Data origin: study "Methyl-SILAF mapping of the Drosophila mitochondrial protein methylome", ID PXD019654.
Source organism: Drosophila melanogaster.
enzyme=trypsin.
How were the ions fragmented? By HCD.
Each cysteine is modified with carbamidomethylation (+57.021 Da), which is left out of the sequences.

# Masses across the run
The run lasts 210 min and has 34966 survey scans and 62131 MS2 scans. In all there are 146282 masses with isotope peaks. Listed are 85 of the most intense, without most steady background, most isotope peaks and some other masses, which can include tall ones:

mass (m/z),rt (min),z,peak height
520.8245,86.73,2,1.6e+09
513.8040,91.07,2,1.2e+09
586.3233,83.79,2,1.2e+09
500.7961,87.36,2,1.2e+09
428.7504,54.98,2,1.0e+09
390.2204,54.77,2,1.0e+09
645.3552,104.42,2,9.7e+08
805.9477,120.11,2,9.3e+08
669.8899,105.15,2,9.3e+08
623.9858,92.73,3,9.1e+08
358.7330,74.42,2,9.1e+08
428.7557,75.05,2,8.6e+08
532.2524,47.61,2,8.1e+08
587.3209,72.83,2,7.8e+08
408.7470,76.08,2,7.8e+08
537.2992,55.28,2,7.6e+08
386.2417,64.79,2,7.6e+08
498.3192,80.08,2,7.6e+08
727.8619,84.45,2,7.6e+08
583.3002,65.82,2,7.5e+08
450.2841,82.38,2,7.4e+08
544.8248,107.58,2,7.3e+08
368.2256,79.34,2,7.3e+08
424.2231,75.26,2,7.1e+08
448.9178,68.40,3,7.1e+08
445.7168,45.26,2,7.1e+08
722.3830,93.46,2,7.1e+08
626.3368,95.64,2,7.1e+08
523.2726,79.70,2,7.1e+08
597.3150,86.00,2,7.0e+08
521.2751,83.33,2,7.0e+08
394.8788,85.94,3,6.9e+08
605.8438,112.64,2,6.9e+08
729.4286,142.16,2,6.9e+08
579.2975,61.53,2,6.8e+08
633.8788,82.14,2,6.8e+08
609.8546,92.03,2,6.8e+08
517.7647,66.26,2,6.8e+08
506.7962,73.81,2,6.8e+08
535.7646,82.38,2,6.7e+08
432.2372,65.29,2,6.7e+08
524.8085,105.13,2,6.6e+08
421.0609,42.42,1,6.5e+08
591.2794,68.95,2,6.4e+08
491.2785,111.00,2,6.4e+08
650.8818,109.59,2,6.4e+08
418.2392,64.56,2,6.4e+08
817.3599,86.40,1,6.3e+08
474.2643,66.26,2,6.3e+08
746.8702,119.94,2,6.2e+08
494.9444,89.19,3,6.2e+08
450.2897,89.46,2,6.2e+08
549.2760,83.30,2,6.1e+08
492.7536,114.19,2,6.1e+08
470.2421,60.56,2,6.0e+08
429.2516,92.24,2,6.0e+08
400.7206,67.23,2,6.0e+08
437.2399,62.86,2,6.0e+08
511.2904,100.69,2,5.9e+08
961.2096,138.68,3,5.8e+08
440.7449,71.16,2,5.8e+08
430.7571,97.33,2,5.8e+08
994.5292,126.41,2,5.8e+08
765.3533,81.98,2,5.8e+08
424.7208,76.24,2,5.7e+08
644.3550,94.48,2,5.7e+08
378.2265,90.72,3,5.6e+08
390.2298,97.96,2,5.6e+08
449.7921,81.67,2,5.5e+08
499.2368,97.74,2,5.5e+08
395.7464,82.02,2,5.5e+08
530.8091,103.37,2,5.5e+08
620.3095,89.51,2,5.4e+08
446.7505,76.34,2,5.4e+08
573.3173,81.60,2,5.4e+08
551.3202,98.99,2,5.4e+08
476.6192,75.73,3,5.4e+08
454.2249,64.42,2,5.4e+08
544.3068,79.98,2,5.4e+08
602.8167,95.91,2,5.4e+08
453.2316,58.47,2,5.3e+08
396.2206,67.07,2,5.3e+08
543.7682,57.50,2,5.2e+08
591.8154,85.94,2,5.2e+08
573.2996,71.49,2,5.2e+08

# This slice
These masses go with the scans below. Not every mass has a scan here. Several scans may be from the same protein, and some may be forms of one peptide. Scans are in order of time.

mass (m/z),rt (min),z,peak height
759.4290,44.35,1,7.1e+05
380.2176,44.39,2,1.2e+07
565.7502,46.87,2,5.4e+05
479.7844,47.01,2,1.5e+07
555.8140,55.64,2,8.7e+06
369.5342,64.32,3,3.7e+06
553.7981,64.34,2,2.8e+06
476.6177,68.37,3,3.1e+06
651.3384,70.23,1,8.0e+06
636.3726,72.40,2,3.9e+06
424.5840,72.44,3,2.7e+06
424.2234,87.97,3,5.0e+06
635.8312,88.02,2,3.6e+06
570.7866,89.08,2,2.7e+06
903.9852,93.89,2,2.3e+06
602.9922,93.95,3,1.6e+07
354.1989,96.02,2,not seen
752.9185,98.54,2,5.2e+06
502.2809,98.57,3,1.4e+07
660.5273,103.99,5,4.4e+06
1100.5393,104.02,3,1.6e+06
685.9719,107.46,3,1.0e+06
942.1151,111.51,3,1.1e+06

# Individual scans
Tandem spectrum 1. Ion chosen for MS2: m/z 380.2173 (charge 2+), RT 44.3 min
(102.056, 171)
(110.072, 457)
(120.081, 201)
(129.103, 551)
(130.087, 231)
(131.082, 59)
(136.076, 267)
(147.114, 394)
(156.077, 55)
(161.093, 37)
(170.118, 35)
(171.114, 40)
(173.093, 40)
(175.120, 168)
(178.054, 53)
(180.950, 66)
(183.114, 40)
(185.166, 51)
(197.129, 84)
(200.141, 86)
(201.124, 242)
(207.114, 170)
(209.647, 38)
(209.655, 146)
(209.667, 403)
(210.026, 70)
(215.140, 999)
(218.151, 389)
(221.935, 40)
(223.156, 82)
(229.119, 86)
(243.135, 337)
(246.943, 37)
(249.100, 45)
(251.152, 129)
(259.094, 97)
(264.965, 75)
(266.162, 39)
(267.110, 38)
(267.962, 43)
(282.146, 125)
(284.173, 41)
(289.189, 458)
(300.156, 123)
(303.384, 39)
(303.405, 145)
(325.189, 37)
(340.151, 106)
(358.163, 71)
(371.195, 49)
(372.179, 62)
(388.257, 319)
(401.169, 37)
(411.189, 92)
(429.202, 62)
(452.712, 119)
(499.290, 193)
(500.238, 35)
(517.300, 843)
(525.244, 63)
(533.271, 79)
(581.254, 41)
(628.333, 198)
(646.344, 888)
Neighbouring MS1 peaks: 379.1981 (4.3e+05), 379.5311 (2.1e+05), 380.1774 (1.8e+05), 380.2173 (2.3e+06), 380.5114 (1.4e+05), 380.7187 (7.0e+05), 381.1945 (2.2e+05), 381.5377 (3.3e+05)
Assigned peaks:
147.114 y1 +K
218.151 y2 +A
289.189 y3 +A
388.257 y4 +V
517.300 y5 +E
646.344 y6 +E
243.135 b2 +LE
372.179 b3 +E
129.103 y1-H2O
130.087 y1-NH3
200.141 y2-H2O
201.124 y2-NH3
499.290 y5-H2O
628.333 y6-H2O
215.140 a2
171.114 VA internal
229.119 EV internal
259.094 EE internal
282.146 EVA-H2O internal
300.156 EVA internal
340.151 EEV-H2O internal
358.163 EEV internal
371.195 EVAA internal
429.202 EEVA internal
102.056 imm. E
Peptide: LEEVAAK
Estimated confidence: near certain
Protein: Arginine kinase 1 (Argk1, P48610)

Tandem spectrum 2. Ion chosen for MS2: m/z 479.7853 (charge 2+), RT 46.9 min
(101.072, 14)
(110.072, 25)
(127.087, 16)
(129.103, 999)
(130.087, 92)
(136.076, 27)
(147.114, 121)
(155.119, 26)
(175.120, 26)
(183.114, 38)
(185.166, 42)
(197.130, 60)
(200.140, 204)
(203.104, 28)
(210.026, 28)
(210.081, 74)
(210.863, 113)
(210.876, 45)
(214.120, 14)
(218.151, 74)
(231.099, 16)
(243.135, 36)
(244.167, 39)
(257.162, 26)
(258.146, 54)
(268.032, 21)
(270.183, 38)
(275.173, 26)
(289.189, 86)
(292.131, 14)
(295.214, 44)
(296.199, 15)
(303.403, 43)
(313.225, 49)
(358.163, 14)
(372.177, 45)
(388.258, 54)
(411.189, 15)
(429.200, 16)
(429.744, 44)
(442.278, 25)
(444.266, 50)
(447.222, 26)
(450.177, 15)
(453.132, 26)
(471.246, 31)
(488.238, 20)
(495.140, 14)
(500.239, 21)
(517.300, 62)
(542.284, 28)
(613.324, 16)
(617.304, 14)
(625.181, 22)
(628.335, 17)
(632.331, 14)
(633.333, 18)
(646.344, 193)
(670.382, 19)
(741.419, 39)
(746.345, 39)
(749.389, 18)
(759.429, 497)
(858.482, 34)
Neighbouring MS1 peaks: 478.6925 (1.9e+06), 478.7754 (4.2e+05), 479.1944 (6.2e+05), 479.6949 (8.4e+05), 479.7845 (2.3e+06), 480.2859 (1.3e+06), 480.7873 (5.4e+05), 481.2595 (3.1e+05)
Against scan 1, this peptide measures about 199.14 Da heavier. Recurring here: that scan's y1, y2, y3, y4, y5 and y6.
Assigned peaks:
147.114 y1 +K
218.151 y2 +A
289.189 y3 +A
388.258 y4 +V
517.300 y5 +E
646.344 y6 +E
759.429 y7 +L
444.266 y8++ +K
200.140 b2 +AK
313.225 b3 +L
670.382 b6 +EEV
741.419 b7 +A
129.103 y1-H2O
130.087 y1-NH3
628.335 y6-H2O
183.114 b2-NH3
295.214 b3-H2O
296.199 b3-NH3
243.135 LE internal
358.163 EEV internal
372.177 LEE internal
429.200 EEVA internal
471.246 LEEV internal
Peptide: AKLEEVAAK
Estimated confidence: near certain
Protein: Arginine kinase 1 (Argk1, P48610)

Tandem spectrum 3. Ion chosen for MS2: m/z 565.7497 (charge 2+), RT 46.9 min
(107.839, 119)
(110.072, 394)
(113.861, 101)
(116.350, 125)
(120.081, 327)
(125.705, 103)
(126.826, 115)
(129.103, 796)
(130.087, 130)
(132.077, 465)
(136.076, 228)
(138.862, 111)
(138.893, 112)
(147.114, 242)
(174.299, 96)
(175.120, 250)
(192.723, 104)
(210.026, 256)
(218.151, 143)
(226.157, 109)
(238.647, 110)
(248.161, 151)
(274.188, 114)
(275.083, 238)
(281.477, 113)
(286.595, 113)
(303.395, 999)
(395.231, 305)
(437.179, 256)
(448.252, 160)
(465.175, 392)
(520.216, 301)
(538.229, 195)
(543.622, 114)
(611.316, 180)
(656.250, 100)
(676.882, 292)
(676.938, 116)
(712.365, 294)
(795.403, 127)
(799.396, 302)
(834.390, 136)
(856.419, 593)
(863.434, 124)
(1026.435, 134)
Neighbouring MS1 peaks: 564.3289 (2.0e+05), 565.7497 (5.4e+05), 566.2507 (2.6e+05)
Assigned peaks:
175.120 y1 +R
274.188 y2 +V
448.252 y4 +SS
611.316 y5 +Y
712.365 y6 +T
799.396 y7 +S
856.419 y8 +G
275.083 b2 +NC
136.076 imm. Y
Peptide: NCGSTYSSVR
Estimated confidence: near certain
Protein: RE56633p (Dmel\CG6283, Q9VB90)

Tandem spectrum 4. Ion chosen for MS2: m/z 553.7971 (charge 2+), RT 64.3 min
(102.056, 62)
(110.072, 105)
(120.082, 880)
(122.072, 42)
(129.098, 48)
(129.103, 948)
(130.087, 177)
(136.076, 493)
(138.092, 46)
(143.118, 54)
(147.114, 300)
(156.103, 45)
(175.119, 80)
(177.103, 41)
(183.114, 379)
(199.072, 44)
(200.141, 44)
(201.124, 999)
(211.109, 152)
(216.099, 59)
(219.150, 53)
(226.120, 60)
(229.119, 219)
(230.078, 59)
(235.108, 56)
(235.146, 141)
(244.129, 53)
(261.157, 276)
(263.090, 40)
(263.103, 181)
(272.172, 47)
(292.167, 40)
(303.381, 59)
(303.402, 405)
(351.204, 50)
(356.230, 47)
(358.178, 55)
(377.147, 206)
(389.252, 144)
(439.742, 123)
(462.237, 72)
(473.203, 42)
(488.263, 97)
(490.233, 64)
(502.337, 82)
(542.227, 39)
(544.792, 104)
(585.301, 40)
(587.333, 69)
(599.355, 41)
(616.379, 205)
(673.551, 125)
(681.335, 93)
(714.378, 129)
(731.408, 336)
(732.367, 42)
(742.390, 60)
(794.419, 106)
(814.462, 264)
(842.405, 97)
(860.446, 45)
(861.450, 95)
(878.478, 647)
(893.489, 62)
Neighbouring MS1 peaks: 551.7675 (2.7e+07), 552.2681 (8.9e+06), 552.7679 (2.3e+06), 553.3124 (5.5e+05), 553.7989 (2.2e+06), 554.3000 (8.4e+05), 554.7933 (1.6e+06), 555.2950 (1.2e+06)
Assigned peaks:
147.114 y1 +K
261.157 y2 +N
389.252 y3 +K
502.337 y4 +L
616.379 y5 +N
731.408 y6 +D
878.478 y7 +F
439.742 y7++
229.119 b2 +EV
129.103 y1-H2O
130.087 y1-NH3
244.129 y2-NH3
599.355 y5-NH3
714.378 y6-NH3
861.450 y7-NH3
211.109 b2-H2O
358.178 b3-H2O
473.203 b4-H2O
102.056 a1
201.124 a2
544.792 precursor-H2O++
230.078 DN internal
235.108 FD-CO internal
263.103 FD internal
356.230 NLK internal
377.147 FDN internal
490.233 FDNL internal
120.082 imm. F
Peptide: EVFDNLKNK
Estimated confidence: near certain
Protein: Arginine kinase 1 (Argk1, P48610)
Likely co-fragmented peptide: YKNLVHGFK, 2+, precursor 553.31. Ions: b2 292.167, y3 351.204, y4 488.263, y5 587.333, y7 814.462

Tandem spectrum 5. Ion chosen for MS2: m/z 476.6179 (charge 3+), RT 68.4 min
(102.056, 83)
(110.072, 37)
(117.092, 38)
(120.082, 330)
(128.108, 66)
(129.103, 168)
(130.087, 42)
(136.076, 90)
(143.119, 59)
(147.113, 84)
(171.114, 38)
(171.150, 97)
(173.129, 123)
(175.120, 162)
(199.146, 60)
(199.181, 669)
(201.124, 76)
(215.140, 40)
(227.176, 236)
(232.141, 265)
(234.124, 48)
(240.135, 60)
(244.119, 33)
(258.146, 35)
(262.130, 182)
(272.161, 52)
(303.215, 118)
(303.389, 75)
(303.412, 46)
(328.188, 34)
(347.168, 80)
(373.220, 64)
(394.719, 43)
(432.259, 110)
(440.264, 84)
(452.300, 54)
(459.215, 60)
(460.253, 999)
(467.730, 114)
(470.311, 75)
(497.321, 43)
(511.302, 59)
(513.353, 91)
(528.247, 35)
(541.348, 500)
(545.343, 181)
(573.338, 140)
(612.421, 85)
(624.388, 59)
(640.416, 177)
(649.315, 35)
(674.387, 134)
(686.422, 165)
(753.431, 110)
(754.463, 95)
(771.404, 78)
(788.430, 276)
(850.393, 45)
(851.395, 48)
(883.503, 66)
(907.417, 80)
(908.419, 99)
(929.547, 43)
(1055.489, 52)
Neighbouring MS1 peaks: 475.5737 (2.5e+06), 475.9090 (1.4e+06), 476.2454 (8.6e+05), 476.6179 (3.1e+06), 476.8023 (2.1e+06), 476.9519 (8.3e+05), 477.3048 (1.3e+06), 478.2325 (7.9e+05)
Assigned peaks:
175.120 y1 +R
303.215 y2 +K
432.259 y3 +E
545.343 y4 +I
674.387 y5 +E
788.430 y6 +N
394.719 y6++
470.311 b4
541.348 b5 +A
640.416 b6 +V
754.463 b7 +N
883.503 b8 +E
771.404 y6-NH3
452.300 b4-H2O
513.353 a5
612.421 a6
272.161 VTA internal
102.056 imm. E
Peptide: RLVTAVNEIEKR
Estimated confidence: near certain
Protein: Arginine kinase 1 (Argk1, P48610)

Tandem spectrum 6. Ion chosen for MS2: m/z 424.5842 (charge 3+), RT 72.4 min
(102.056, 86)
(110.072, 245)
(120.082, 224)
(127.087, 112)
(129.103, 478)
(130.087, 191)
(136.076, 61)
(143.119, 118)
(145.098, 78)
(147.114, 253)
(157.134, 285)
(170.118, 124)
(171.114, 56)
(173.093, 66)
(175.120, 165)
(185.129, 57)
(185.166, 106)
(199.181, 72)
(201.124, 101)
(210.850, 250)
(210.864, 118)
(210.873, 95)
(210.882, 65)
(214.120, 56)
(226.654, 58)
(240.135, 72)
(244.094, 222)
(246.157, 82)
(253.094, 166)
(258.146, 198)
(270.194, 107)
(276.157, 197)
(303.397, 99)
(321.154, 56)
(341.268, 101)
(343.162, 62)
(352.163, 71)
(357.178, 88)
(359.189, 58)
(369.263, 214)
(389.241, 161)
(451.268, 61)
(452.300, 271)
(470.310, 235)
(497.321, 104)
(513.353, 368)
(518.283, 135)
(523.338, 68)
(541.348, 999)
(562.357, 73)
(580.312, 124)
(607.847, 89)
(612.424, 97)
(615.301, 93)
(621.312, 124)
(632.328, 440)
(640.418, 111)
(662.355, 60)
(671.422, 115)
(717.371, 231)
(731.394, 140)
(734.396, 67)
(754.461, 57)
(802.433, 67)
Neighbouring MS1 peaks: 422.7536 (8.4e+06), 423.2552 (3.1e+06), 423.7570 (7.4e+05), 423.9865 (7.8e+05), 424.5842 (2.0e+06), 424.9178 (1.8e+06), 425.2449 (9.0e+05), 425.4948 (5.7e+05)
Relative to scan 5, this peptide measures about 156.10 Da lighter. Recurring here: that scan's b4, b5, b6 and b7. Shifted by that mass: scan 5's y2 to 147.114 (y1 here), y3 to 276.157 (y2 here), y4 to 389.241 (y3 here), y5 to 518.283 (y4 here), y6 to 632.328 (y5 here).
Assigned peaks:
147.114 y1 +K
276.157 y2 +E
389.241 y3 +I
518.283 y4 +E
632.328 y5 +N
731.394 y6 +V
802.433 y7 +A
270.194 b2 +RL
369.263 b3 +V
470.310 b4 +T
541.348 b5 +A
640.418 b6 +V
754.461 b7 +N
129.103 y1-H2O
130.087 y1-NH3
258.146 y2-H2O
615.301 y5-NH3
127.087 b2-NH3++
452.300 b4-H2O
226.654 b4-H2O++
523.338 b5-H2O
341.268 a3
513.353 a5
612.424 a6
143.119 AV-CO internal
145.098 TA-CO internal
171.114 AV internal
173.093 TA internal
201.124 VT internal
214.120 VN internal
244.094 NE internal
343.162 VNE internal
357.178 NEI internal
102.056 imm. E
Peptide: RLVTAVNEIEK
Estimated confidence: near certain
Protein: Arginine kinase 1 (Argk1, P48610)

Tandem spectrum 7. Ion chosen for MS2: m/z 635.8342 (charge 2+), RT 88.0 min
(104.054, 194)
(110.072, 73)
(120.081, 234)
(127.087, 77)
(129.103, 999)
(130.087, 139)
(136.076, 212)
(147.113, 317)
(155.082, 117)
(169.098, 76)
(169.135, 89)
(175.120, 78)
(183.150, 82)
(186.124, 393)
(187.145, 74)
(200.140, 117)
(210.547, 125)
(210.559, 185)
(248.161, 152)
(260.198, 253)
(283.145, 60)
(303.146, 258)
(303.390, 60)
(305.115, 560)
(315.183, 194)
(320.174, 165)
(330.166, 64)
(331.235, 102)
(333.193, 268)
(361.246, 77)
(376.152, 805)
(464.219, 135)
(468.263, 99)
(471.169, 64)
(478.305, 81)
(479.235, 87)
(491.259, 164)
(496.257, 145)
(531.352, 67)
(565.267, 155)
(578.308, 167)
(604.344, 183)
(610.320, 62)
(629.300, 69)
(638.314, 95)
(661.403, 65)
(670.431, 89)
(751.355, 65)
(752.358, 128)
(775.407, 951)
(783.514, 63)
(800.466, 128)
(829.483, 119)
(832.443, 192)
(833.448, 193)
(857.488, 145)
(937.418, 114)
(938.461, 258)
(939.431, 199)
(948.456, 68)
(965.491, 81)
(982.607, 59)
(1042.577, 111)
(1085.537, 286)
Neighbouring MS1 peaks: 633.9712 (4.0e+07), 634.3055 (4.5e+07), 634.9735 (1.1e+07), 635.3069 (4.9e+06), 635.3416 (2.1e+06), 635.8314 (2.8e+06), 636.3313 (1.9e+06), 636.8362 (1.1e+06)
Assigned peaks:
147.113 y1 +K
464.219 y4 +GME
565.267 y5 +T
775.407 y7 +PL
938.461 y8 +Y
1085.537 y9 +F
186.124 b2 +GK
333.193 b3 +F
496.257 b4 +Y
129.103 y1-H2O
130.087 y1-NH3
169.098 b2-NH3
315.183 b3-H2O
479.235 b4-NH3
468.263 a4
629.300 PLTGME internal
104.054 imm. M
120.081 imm. F
136.076 imm. Y
Peptide: GKFYPLTGMEK
Estimated confidence: near certain
Protein: Arginine kinase 1 (Argk1, P48610)

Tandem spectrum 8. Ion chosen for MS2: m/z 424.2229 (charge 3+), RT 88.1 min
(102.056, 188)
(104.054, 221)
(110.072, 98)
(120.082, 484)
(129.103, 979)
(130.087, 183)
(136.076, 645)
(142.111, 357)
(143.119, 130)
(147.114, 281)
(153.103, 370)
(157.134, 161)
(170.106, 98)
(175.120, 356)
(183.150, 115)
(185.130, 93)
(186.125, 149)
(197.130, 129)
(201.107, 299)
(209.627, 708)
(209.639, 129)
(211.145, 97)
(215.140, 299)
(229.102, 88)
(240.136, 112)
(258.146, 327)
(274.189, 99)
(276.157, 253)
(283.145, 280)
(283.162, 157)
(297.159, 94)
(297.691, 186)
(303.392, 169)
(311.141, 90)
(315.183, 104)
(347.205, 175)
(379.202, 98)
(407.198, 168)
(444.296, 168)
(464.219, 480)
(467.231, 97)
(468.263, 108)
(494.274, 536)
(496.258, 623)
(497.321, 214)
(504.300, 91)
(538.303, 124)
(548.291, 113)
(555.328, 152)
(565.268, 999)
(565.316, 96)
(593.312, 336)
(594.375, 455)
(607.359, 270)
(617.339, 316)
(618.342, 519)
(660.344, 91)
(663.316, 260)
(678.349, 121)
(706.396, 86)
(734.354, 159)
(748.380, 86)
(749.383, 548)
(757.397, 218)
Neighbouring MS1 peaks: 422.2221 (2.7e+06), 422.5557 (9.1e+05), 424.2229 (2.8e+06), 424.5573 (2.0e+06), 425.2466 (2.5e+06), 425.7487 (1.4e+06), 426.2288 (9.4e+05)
The same neutral mass as scan 7, in a different charge state and at about the same time. The peaks in common include that scan's b2, b4, y1, y4 and y5.
Assigned peaks:
147.114 y1 +K
276.157 y2 +E
407.198 y3 +M
464.219 y4 +G
565.268 y5 +T
678.349 y6 +L
186.125 b2 +GK
496.258 b4 +FY
593.312 b5 +P
297.159 b5++
706.396 b6 +L
129.103 y1-H2O
130.087 y1-NH3
258.146 y2-H2O
660.344 y6-H2O
757.397 y7-H2O
379.202 y7-H2O++
315.183 b3-H2O
468.263 a4
565.316 a5
102.056 imm. E
104.054 imm. M
120.082 imm. F
136.076 imm. Y
Peptide: GKFYPLTGMEK
Estimated confidence: near certain
Protein: Arginine kinase 1 (Argk1, P48610)

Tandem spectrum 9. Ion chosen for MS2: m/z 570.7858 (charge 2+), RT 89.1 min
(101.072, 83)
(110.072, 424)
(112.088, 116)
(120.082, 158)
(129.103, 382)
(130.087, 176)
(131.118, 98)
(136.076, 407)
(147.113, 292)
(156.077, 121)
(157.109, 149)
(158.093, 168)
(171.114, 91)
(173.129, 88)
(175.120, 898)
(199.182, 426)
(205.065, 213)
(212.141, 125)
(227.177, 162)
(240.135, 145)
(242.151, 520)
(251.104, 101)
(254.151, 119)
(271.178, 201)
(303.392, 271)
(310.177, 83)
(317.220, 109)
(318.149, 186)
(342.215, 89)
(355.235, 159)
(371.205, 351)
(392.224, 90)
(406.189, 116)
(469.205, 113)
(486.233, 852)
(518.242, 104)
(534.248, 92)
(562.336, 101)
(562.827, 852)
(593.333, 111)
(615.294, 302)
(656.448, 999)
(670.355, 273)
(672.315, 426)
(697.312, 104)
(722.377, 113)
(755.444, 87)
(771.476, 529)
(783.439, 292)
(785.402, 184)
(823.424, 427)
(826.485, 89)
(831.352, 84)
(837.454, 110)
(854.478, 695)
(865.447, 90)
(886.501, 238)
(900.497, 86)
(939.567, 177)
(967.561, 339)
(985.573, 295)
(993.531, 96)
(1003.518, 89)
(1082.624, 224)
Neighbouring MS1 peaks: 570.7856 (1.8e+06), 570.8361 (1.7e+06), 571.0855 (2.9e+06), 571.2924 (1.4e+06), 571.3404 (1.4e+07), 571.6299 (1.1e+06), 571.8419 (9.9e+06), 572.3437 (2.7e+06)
Assigned peaks:
147.113 y1 +K
317.220 y3 +AV
593.333 y5 +FE
722.377 y6 +E
823.424 y7 +T
993.531 y9 +GL
205.065 b2 +M[Oxidation]G
318.149 b3 +L
129.103 y1-H2O
130.087 y1-NH3
254.151 b3-CH4SO
120.082 imm. F
Peptide: M[Oxidation]GLTEFEAVK
Estimated confidence: very likely
Protein: Arginine kinase 1 (Argk1, P48610)
Likely co-fragmented peptide: GALLLGPPGCGK, 2+, precursor 570.32. Ions: b3 242.151, b4 355.235, y5 518.242, y6 615.294, y7 672.315, y8 785.402

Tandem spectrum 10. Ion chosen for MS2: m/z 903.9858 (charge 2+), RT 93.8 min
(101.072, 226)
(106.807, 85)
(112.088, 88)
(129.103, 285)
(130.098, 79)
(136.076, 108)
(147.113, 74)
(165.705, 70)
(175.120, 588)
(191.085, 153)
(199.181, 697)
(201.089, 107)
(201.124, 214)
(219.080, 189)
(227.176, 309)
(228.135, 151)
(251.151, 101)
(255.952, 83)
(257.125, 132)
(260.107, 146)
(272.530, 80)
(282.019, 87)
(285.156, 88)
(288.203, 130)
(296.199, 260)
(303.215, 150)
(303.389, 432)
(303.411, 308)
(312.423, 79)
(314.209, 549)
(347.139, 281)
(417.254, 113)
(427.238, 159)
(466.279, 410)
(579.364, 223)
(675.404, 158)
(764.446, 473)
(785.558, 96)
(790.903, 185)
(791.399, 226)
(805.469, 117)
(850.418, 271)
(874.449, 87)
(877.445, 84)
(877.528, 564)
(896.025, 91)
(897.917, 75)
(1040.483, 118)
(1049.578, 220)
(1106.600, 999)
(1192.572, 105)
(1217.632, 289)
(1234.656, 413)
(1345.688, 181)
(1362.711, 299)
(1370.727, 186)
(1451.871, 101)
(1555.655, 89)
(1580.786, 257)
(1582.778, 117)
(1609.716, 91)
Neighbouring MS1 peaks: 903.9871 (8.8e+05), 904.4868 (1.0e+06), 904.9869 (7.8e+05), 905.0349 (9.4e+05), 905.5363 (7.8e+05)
Assigned peaks:
175.120 y1 +R
303.215 y2 +K
466.279 y3 +Y
579.364 y4 +I
764.446 y6 +GQ
877.528 y7 +L
1049.578 y9 +GD
1106.600 y10 +G
1234.656 y11 +Q
1362.711 y12 +Q
1580.786 y14 +SM
790.903 y14++
227.176 b2 +II
314.209 b3 +S
1217.632 y11-NH3
1345.688 y12-NH3
296.199 b3-H2O
427.238 b4-H2O
199.181 a2
191.085 SM-CO internal
201.124 IS internal
219.080 SM internal
257.125 QQ internal
260.107 MQ internal
347.139 SMQ internal
101.072 imm. Q
112.088 imm. R-NH3
136.076 imm. Y
791.399 y14++ 13C
Peptide: IISMQQGGDLGQIYKR
Estimated confidence: near certain
Protein: Arginine kinase 1 (Argk1, P48610)

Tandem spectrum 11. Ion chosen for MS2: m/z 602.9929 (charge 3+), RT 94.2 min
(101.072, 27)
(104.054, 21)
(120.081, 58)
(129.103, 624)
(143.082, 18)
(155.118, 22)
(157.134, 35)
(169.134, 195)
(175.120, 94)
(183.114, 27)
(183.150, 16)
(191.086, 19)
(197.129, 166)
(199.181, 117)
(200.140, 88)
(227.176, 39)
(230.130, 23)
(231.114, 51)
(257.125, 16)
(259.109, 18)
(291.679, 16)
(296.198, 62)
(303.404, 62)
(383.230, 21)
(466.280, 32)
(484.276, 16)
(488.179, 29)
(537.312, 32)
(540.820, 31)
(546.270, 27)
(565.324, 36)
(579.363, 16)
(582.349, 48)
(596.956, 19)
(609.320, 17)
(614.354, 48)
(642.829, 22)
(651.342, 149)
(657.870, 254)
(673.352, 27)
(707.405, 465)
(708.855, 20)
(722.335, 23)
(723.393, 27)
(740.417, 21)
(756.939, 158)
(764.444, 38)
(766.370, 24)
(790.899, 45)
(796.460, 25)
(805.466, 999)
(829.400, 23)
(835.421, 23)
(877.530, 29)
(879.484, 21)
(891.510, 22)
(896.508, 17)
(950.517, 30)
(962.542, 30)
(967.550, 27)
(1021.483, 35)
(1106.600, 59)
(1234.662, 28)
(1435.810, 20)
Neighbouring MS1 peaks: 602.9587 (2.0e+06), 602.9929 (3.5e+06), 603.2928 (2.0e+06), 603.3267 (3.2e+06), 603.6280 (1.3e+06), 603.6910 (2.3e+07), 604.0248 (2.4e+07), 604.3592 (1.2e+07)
Same neutral mass as scan 10, at another charge and at about the same time. Shared peaks include that scan's y1, y3, y4, y6, y7, y10, y11 and y14++.
Assigned peaks:
175.120 y1 +R
466.280 y3 +YK
579.363 y4 +I
764.444 y6 +GQ
877.530 y7 +L
1106.600 y10 +GGD
1234.662 y11 +Q
790.899 y14++ +SMQ
227.176 b2 +II
609.320 y11-NH3++
673.352 y12-NH3++
296.198 b3-H2O
199.181 a2
101.072 imm. Q
104.054 imm. M
Peptide: IISMQQGGDLGQIYKR
Estimated confidence: very likely
Protein: Arginine kinase 1 (Argk1, P48610)
Likely co-fragmented peptide: AKPVVSFIAGVSAPPGRR, 3+, precursor 603.69. Ions: b2 200.140, y5 582.349, y7 740.417, y9 896.508, y10 967.550

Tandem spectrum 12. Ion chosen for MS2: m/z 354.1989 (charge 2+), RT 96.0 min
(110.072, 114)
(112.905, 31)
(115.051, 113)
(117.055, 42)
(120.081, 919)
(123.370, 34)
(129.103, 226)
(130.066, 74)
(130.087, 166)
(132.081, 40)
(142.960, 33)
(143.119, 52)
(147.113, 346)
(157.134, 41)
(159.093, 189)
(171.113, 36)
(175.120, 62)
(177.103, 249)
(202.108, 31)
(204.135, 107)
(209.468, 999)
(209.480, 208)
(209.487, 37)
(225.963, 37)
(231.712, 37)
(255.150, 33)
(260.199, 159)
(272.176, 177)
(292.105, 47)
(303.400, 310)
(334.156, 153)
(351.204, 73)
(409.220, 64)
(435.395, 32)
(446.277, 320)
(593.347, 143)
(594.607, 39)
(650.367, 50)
Assigned peaks:
175.120 y1 +R
446.277 y4 +TVA
593.347 y5 +F
650.367 y6 +G
115.051 b2 +GG
120.081 imm. F
Peptide: GGFTVAR
Estimated confidence: likely
Protein: Very long-chain fatty acid transport protein (Fatp3, Q8SXR7), if the peptide is right

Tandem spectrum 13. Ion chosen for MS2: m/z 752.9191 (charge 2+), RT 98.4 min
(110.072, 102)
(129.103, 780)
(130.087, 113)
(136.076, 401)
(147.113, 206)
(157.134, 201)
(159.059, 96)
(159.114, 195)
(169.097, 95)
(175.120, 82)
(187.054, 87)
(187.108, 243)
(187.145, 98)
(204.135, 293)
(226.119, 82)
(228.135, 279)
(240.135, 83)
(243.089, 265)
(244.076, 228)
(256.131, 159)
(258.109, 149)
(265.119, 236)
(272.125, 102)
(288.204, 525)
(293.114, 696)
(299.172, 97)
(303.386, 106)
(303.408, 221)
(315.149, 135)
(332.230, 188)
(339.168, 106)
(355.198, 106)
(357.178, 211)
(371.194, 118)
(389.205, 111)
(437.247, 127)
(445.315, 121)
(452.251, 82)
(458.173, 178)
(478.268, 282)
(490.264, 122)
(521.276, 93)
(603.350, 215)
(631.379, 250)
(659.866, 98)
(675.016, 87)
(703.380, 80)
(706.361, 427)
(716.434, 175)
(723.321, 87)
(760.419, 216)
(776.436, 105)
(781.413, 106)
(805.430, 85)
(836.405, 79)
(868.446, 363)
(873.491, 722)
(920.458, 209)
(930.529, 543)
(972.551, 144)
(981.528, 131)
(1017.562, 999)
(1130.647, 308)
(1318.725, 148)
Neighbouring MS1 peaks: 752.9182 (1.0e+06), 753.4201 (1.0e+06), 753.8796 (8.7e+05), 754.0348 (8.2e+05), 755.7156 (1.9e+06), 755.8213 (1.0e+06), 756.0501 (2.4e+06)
Assigned peaks:
147.113 y1 +K
204.135 y2 +G
332.230 y3 +K
445.315 y4 +L
631.379 y6 +GE
760.419 y7 +E
930.529 y9 +GL
1017.562 y10 +S
1130.647 y11 +L
1318.725 y13 +ST
659.866 y13++
703.380 y14++ +S
187.108 b2 +VS
129.103 y1-H2O
130.087 y1-NH3
169.097 b2-H2O
256.131 b3-H2O
357.178 b4-H2O
159.114 a2
389.205 SSTL internal
Peptide: VSSTLSGLEGELKGK
Estimated confidence: near certain
Protein: Arginine kinase 1 (Argk1, P48610)

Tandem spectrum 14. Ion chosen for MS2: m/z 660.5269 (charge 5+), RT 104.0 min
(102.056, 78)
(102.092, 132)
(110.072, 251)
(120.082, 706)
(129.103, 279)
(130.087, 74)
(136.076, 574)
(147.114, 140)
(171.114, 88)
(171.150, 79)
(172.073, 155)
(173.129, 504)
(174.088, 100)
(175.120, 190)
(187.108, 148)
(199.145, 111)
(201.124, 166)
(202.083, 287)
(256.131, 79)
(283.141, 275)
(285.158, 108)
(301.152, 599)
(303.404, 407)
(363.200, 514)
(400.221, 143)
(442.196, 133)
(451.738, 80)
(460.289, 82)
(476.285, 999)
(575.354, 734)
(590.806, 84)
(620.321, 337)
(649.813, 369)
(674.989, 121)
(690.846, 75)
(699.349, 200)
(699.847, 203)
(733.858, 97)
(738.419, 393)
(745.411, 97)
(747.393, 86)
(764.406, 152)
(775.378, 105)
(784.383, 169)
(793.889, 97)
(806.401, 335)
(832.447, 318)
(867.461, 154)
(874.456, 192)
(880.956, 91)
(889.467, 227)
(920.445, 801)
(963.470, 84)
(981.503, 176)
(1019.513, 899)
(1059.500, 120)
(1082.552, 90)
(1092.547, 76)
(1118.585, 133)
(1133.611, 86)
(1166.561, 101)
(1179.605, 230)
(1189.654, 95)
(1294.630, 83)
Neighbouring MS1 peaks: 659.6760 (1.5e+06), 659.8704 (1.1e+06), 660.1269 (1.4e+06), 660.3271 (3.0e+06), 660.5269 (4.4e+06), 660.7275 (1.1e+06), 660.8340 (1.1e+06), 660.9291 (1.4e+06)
Assigned peaks:
175.120 y1 +R
363.200 y3 +ST
476.285 y4 +I
575.354 y5 +V
738.419 y6 +Y
867.461 y7 +E
981.503 y8 +N
1082.552 y9 +T
1179.605 y10 +P
1294.630 y11 +D
649.813 b12++
699.349 b13++ +V
1059.500 b20++
1166.561 b11-NH3
733.858 b14-H2O++
784.383 b15-H2O++
172.073 GN internal
173.129 IS-CO internal
174.088 SN-CO internal
187.108 VS internal
201.124 IS internal
202.083 SN internal
256.131 PAS internal
442.196 PTNE internal
102.056 imm. E
110.072 imm. H
120.082 imm. F
136.076 imm. Y
699.847 b13++ 13C
Peptide: KTDKHPASNFGDVSTFGNVDPTNEYVISTR selected as M+2
Estimated confidence: very likely
Protein: Arginine kinase 1 (Argk1, P48610)

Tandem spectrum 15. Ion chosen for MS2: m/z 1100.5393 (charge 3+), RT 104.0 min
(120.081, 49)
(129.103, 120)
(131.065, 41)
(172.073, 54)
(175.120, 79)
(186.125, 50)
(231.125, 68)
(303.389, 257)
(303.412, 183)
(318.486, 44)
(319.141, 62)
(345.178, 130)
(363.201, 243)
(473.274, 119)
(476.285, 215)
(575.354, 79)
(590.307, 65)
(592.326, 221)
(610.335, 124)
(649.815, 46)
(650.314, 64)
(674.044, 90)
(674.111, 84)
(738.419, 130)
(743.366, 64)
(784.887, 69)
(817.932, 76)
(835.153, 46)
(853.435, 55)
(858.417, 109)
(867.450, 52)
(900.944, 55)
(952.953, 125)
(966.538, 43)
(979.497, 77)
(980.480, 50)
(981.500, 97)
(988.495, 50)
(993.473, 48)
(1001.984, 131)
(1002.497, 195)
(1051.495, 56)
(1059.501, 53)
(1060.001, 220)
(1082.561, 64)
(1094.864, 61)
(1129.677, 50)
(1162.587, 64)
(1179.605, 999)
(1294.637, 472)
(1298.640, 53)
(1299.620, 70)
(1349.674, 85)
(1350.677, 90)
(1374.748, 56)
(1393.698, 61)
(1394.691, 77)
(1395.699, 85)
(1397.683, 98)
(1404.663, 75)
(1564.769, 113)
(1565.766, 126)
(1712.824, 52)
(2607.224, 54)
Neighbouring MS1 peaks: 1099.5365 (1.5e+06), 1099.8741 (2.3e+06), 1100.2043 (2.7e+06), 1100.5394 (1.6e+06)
Assigned peaks:
175.120 y1 +R
363.201 y3 +ST
476.285 y4 +I
575.354 y5 +V
738.419 y6 +Y
867.450 y7 +E
981.500 y8 +N
1082.561 y9 +T
1179.605 y10 +P
590.307 y10++
1294.637 y11 +D
1393.698 y12 +V
1564.769 y14 +GN
345.178 b3 +KTD
473.274 b4 +K
610.335 b5 +H
979.497 b9
649.815 b12++ +FGD
1397.683 b13 +V
1001.984 b19++
1059.501 b20++ +D
1162.587 y10-NH3
592.326 b5-H2O
858.417 b16-NH3++
993.473 b19-NH3++
172.073 GN internal
319.141 NFG internal
120.081 imm. F
650.314 b12++ 13C
1060.001 b20++ 13C
1394.691 y12 13C
1395.699 y12 13C2
1565.766 y14 13C
Peptide: KTDKHPASNFGDVSTFGNVDPTNEYVISTR selected as M+3
Estimated confidence: toss-up
Next best: KTDKHPASNFGDVSTFGN[Deamidated]VDPTNEYVISTR selected as M+2 - toss-up
The 1 Da shift has two readings: isotope or deamidation.
Protein: Arginine kinase 1 (Argk1, P48610)

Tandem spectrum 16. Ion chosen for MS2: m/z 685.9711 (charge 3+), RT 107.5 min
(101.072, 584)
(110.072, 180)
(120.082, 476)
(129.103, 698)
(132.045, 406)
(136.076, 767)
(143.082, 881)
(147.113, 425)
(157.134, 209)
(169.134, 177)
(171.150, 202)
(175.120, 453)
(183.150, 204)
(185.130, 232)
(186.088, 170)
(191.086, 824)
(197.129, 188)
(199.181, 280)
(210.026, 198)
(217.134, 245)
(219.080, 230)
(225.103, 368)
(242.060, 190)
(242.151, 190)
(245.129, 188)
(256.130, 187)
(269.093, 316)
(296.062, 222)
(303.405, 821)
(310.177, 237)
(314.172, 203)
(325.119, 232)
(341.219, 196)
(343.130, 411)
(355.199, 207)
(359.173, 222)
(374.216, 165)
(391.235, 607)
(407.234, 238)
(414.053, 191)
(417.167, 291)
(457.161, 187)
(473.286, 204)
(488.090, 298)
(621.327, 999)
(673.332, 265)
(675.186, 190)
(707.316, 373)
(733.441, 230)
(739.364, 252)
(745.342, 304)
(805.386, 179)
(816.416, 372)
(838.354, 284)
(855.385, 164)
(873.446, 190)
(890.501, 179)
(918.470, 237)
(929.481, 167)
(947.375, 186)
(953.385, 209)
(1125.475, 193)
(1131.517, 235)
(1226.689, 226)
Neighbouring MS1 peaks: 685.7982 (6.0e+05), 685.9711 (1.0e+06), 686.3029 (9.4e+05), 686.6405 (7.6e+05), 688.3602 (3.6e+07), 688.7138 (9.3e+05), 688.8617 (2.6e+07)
Assigned peaks:
147.113 y1 +K
310.177 y2 +Y
1131.517 y9
745.342 y12++ +PFN
855.385 y14++ +GY
219.080 b2 +SM
129.103 y1-H2O
191.086 a2
101.072 imm. Q
120.082 imm. F
136.076 imm. Y
Peptide: SMQGYPFNPCLTEAQYK and a sodium ion in place of a proton (+21.982 Da), position not fixed by the fragments
Estimated confidence: toss-up
Protein: Arginine kinase 1 (Argk1, P48610), if the peptide is right

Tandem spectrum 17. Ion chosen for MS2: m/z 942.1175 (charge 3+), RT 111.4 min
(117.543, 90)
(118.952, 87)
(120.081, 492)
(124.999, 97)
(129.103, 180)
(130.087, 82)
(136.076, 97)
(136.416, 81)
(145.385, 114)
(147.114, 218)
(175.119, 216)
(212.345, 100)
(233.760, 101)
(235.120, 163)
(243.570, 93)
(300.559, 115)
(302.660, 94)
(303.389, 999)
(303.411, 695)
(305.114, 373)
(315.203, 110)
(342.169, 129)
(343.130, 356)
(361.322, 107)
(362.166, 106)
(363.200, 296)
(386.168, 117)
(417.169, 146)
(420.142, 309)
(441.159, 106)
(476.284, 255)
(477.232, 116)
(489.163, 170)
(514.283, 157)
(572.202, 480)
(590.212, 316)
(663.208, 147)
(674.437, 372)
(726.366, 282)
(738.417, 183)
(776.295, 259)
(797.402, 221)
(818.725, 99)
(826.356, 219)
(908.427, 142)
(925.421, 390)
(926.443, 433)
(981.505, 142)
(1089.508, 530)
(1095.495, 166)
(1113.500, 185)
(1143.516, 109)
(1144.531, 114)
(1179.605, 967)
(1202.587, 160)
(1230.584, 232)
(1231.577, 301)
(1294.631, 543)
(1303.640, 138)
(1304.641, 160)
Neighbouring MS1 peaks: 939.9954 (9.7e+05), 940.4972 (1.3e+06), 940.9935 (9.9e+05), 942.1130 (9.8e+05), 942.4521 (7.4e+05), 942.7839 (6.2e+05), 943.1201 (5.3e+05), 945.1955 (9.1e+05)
Assigned peaks:
175.119 y1 +R
363.200 y3 +ST
476.284 y4 +I
738.417 y6 +YV
981.505 y8 +NE
1179.605 y10 +PT
1294.631 y11 +D
235.120 b2 +HP
826.356 b8
925.421 b9 +V
1113.500 b11 +ST
1231.577 b23++
1095.495 b11-H2O
386.168 GNVD internal
120.081 imm. F
136.076 imm. Y
Peptide: HPASNFGDVSTFGNVDPTNEYVISTR
Estimated confidence: very likely
Protein: Arginine kinase 1 (Argk1, P48610)

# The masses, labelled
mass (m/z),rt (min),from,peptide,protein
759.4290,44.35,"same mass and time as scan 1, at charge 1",LEEVAAK,Argk1
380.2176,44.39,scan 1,LEEVAAK,Argk1
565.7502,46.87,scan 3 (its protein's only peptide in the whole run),NCGSTYSSVR,RE56633p (Q9VB90) (rests on one peptide)
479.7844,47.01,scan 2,AKLEEVAAK,Argk1
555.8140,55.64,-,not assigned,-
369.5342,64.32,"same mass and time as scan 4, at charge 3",EVFDNLKNK,Argk1
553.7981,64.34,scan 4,EVFDNLKNK,Argk1
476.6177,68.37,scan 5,RLVTAVNEIEKR,Argk1
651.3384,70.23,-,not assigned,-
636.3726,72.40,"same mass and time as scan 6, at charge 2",RLVTAVNEIEK,Argk1
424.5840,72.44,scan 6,RLVTAVNEIEK,Argk1
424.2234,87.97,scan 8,GKFYPLTGMEK,Argk1
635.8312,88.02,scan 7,GKFYPLTGMEK,Argk1
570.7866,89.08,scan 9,M[Oxidation]GLTEFEAVK,Argk1
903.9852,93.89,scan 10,IISMQQGGDLGQIYKR,Argk1
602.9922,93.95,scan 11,IISMQQGGDLGQIYKR,Argk1
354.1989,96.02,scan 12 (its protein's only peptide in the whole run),GGFTVAR (uncertain),"Fatp3, if the peptide is right (rests on one peptide)"
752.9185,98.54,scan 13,VSSTLSGLEGELKGK,Argk1
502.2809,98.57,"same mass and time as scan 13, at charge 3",VSSTLSGLEGELKGK,Argk1
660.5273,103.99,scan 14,KTDKHPASNFGDVSTFGNVDPTNEYVISTR selected as M+2,Argk1
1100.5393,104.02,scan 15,KTDKHPASNFGDVSTFGNVDPTNEYVISTR selected as M+3 (uncertain),Argk1
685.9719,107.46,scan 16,"SMQGYPFNPCLTEAQYK and a sodium ion in place of a proton (+21.982 Da), position not fixed by the fragments (only a guess)","Argk1, if the peptide is right"
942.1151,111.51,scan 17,HPASNFGDVSTFGNVDPTNEYVISTR,Argk1

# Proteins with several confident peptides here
- Scans 1, 2, 4, 5, 6, 7, 8, 9, 10, 11, 13, 14, 15 and 17: 11 peptides of Arginine kinase 1 (Argk1, P48610). These scans cover residues 33-41, 95-124, 152-175, 230-256, 295-303 and 331-340 of its 356 residues. Scan 16 may belong here too.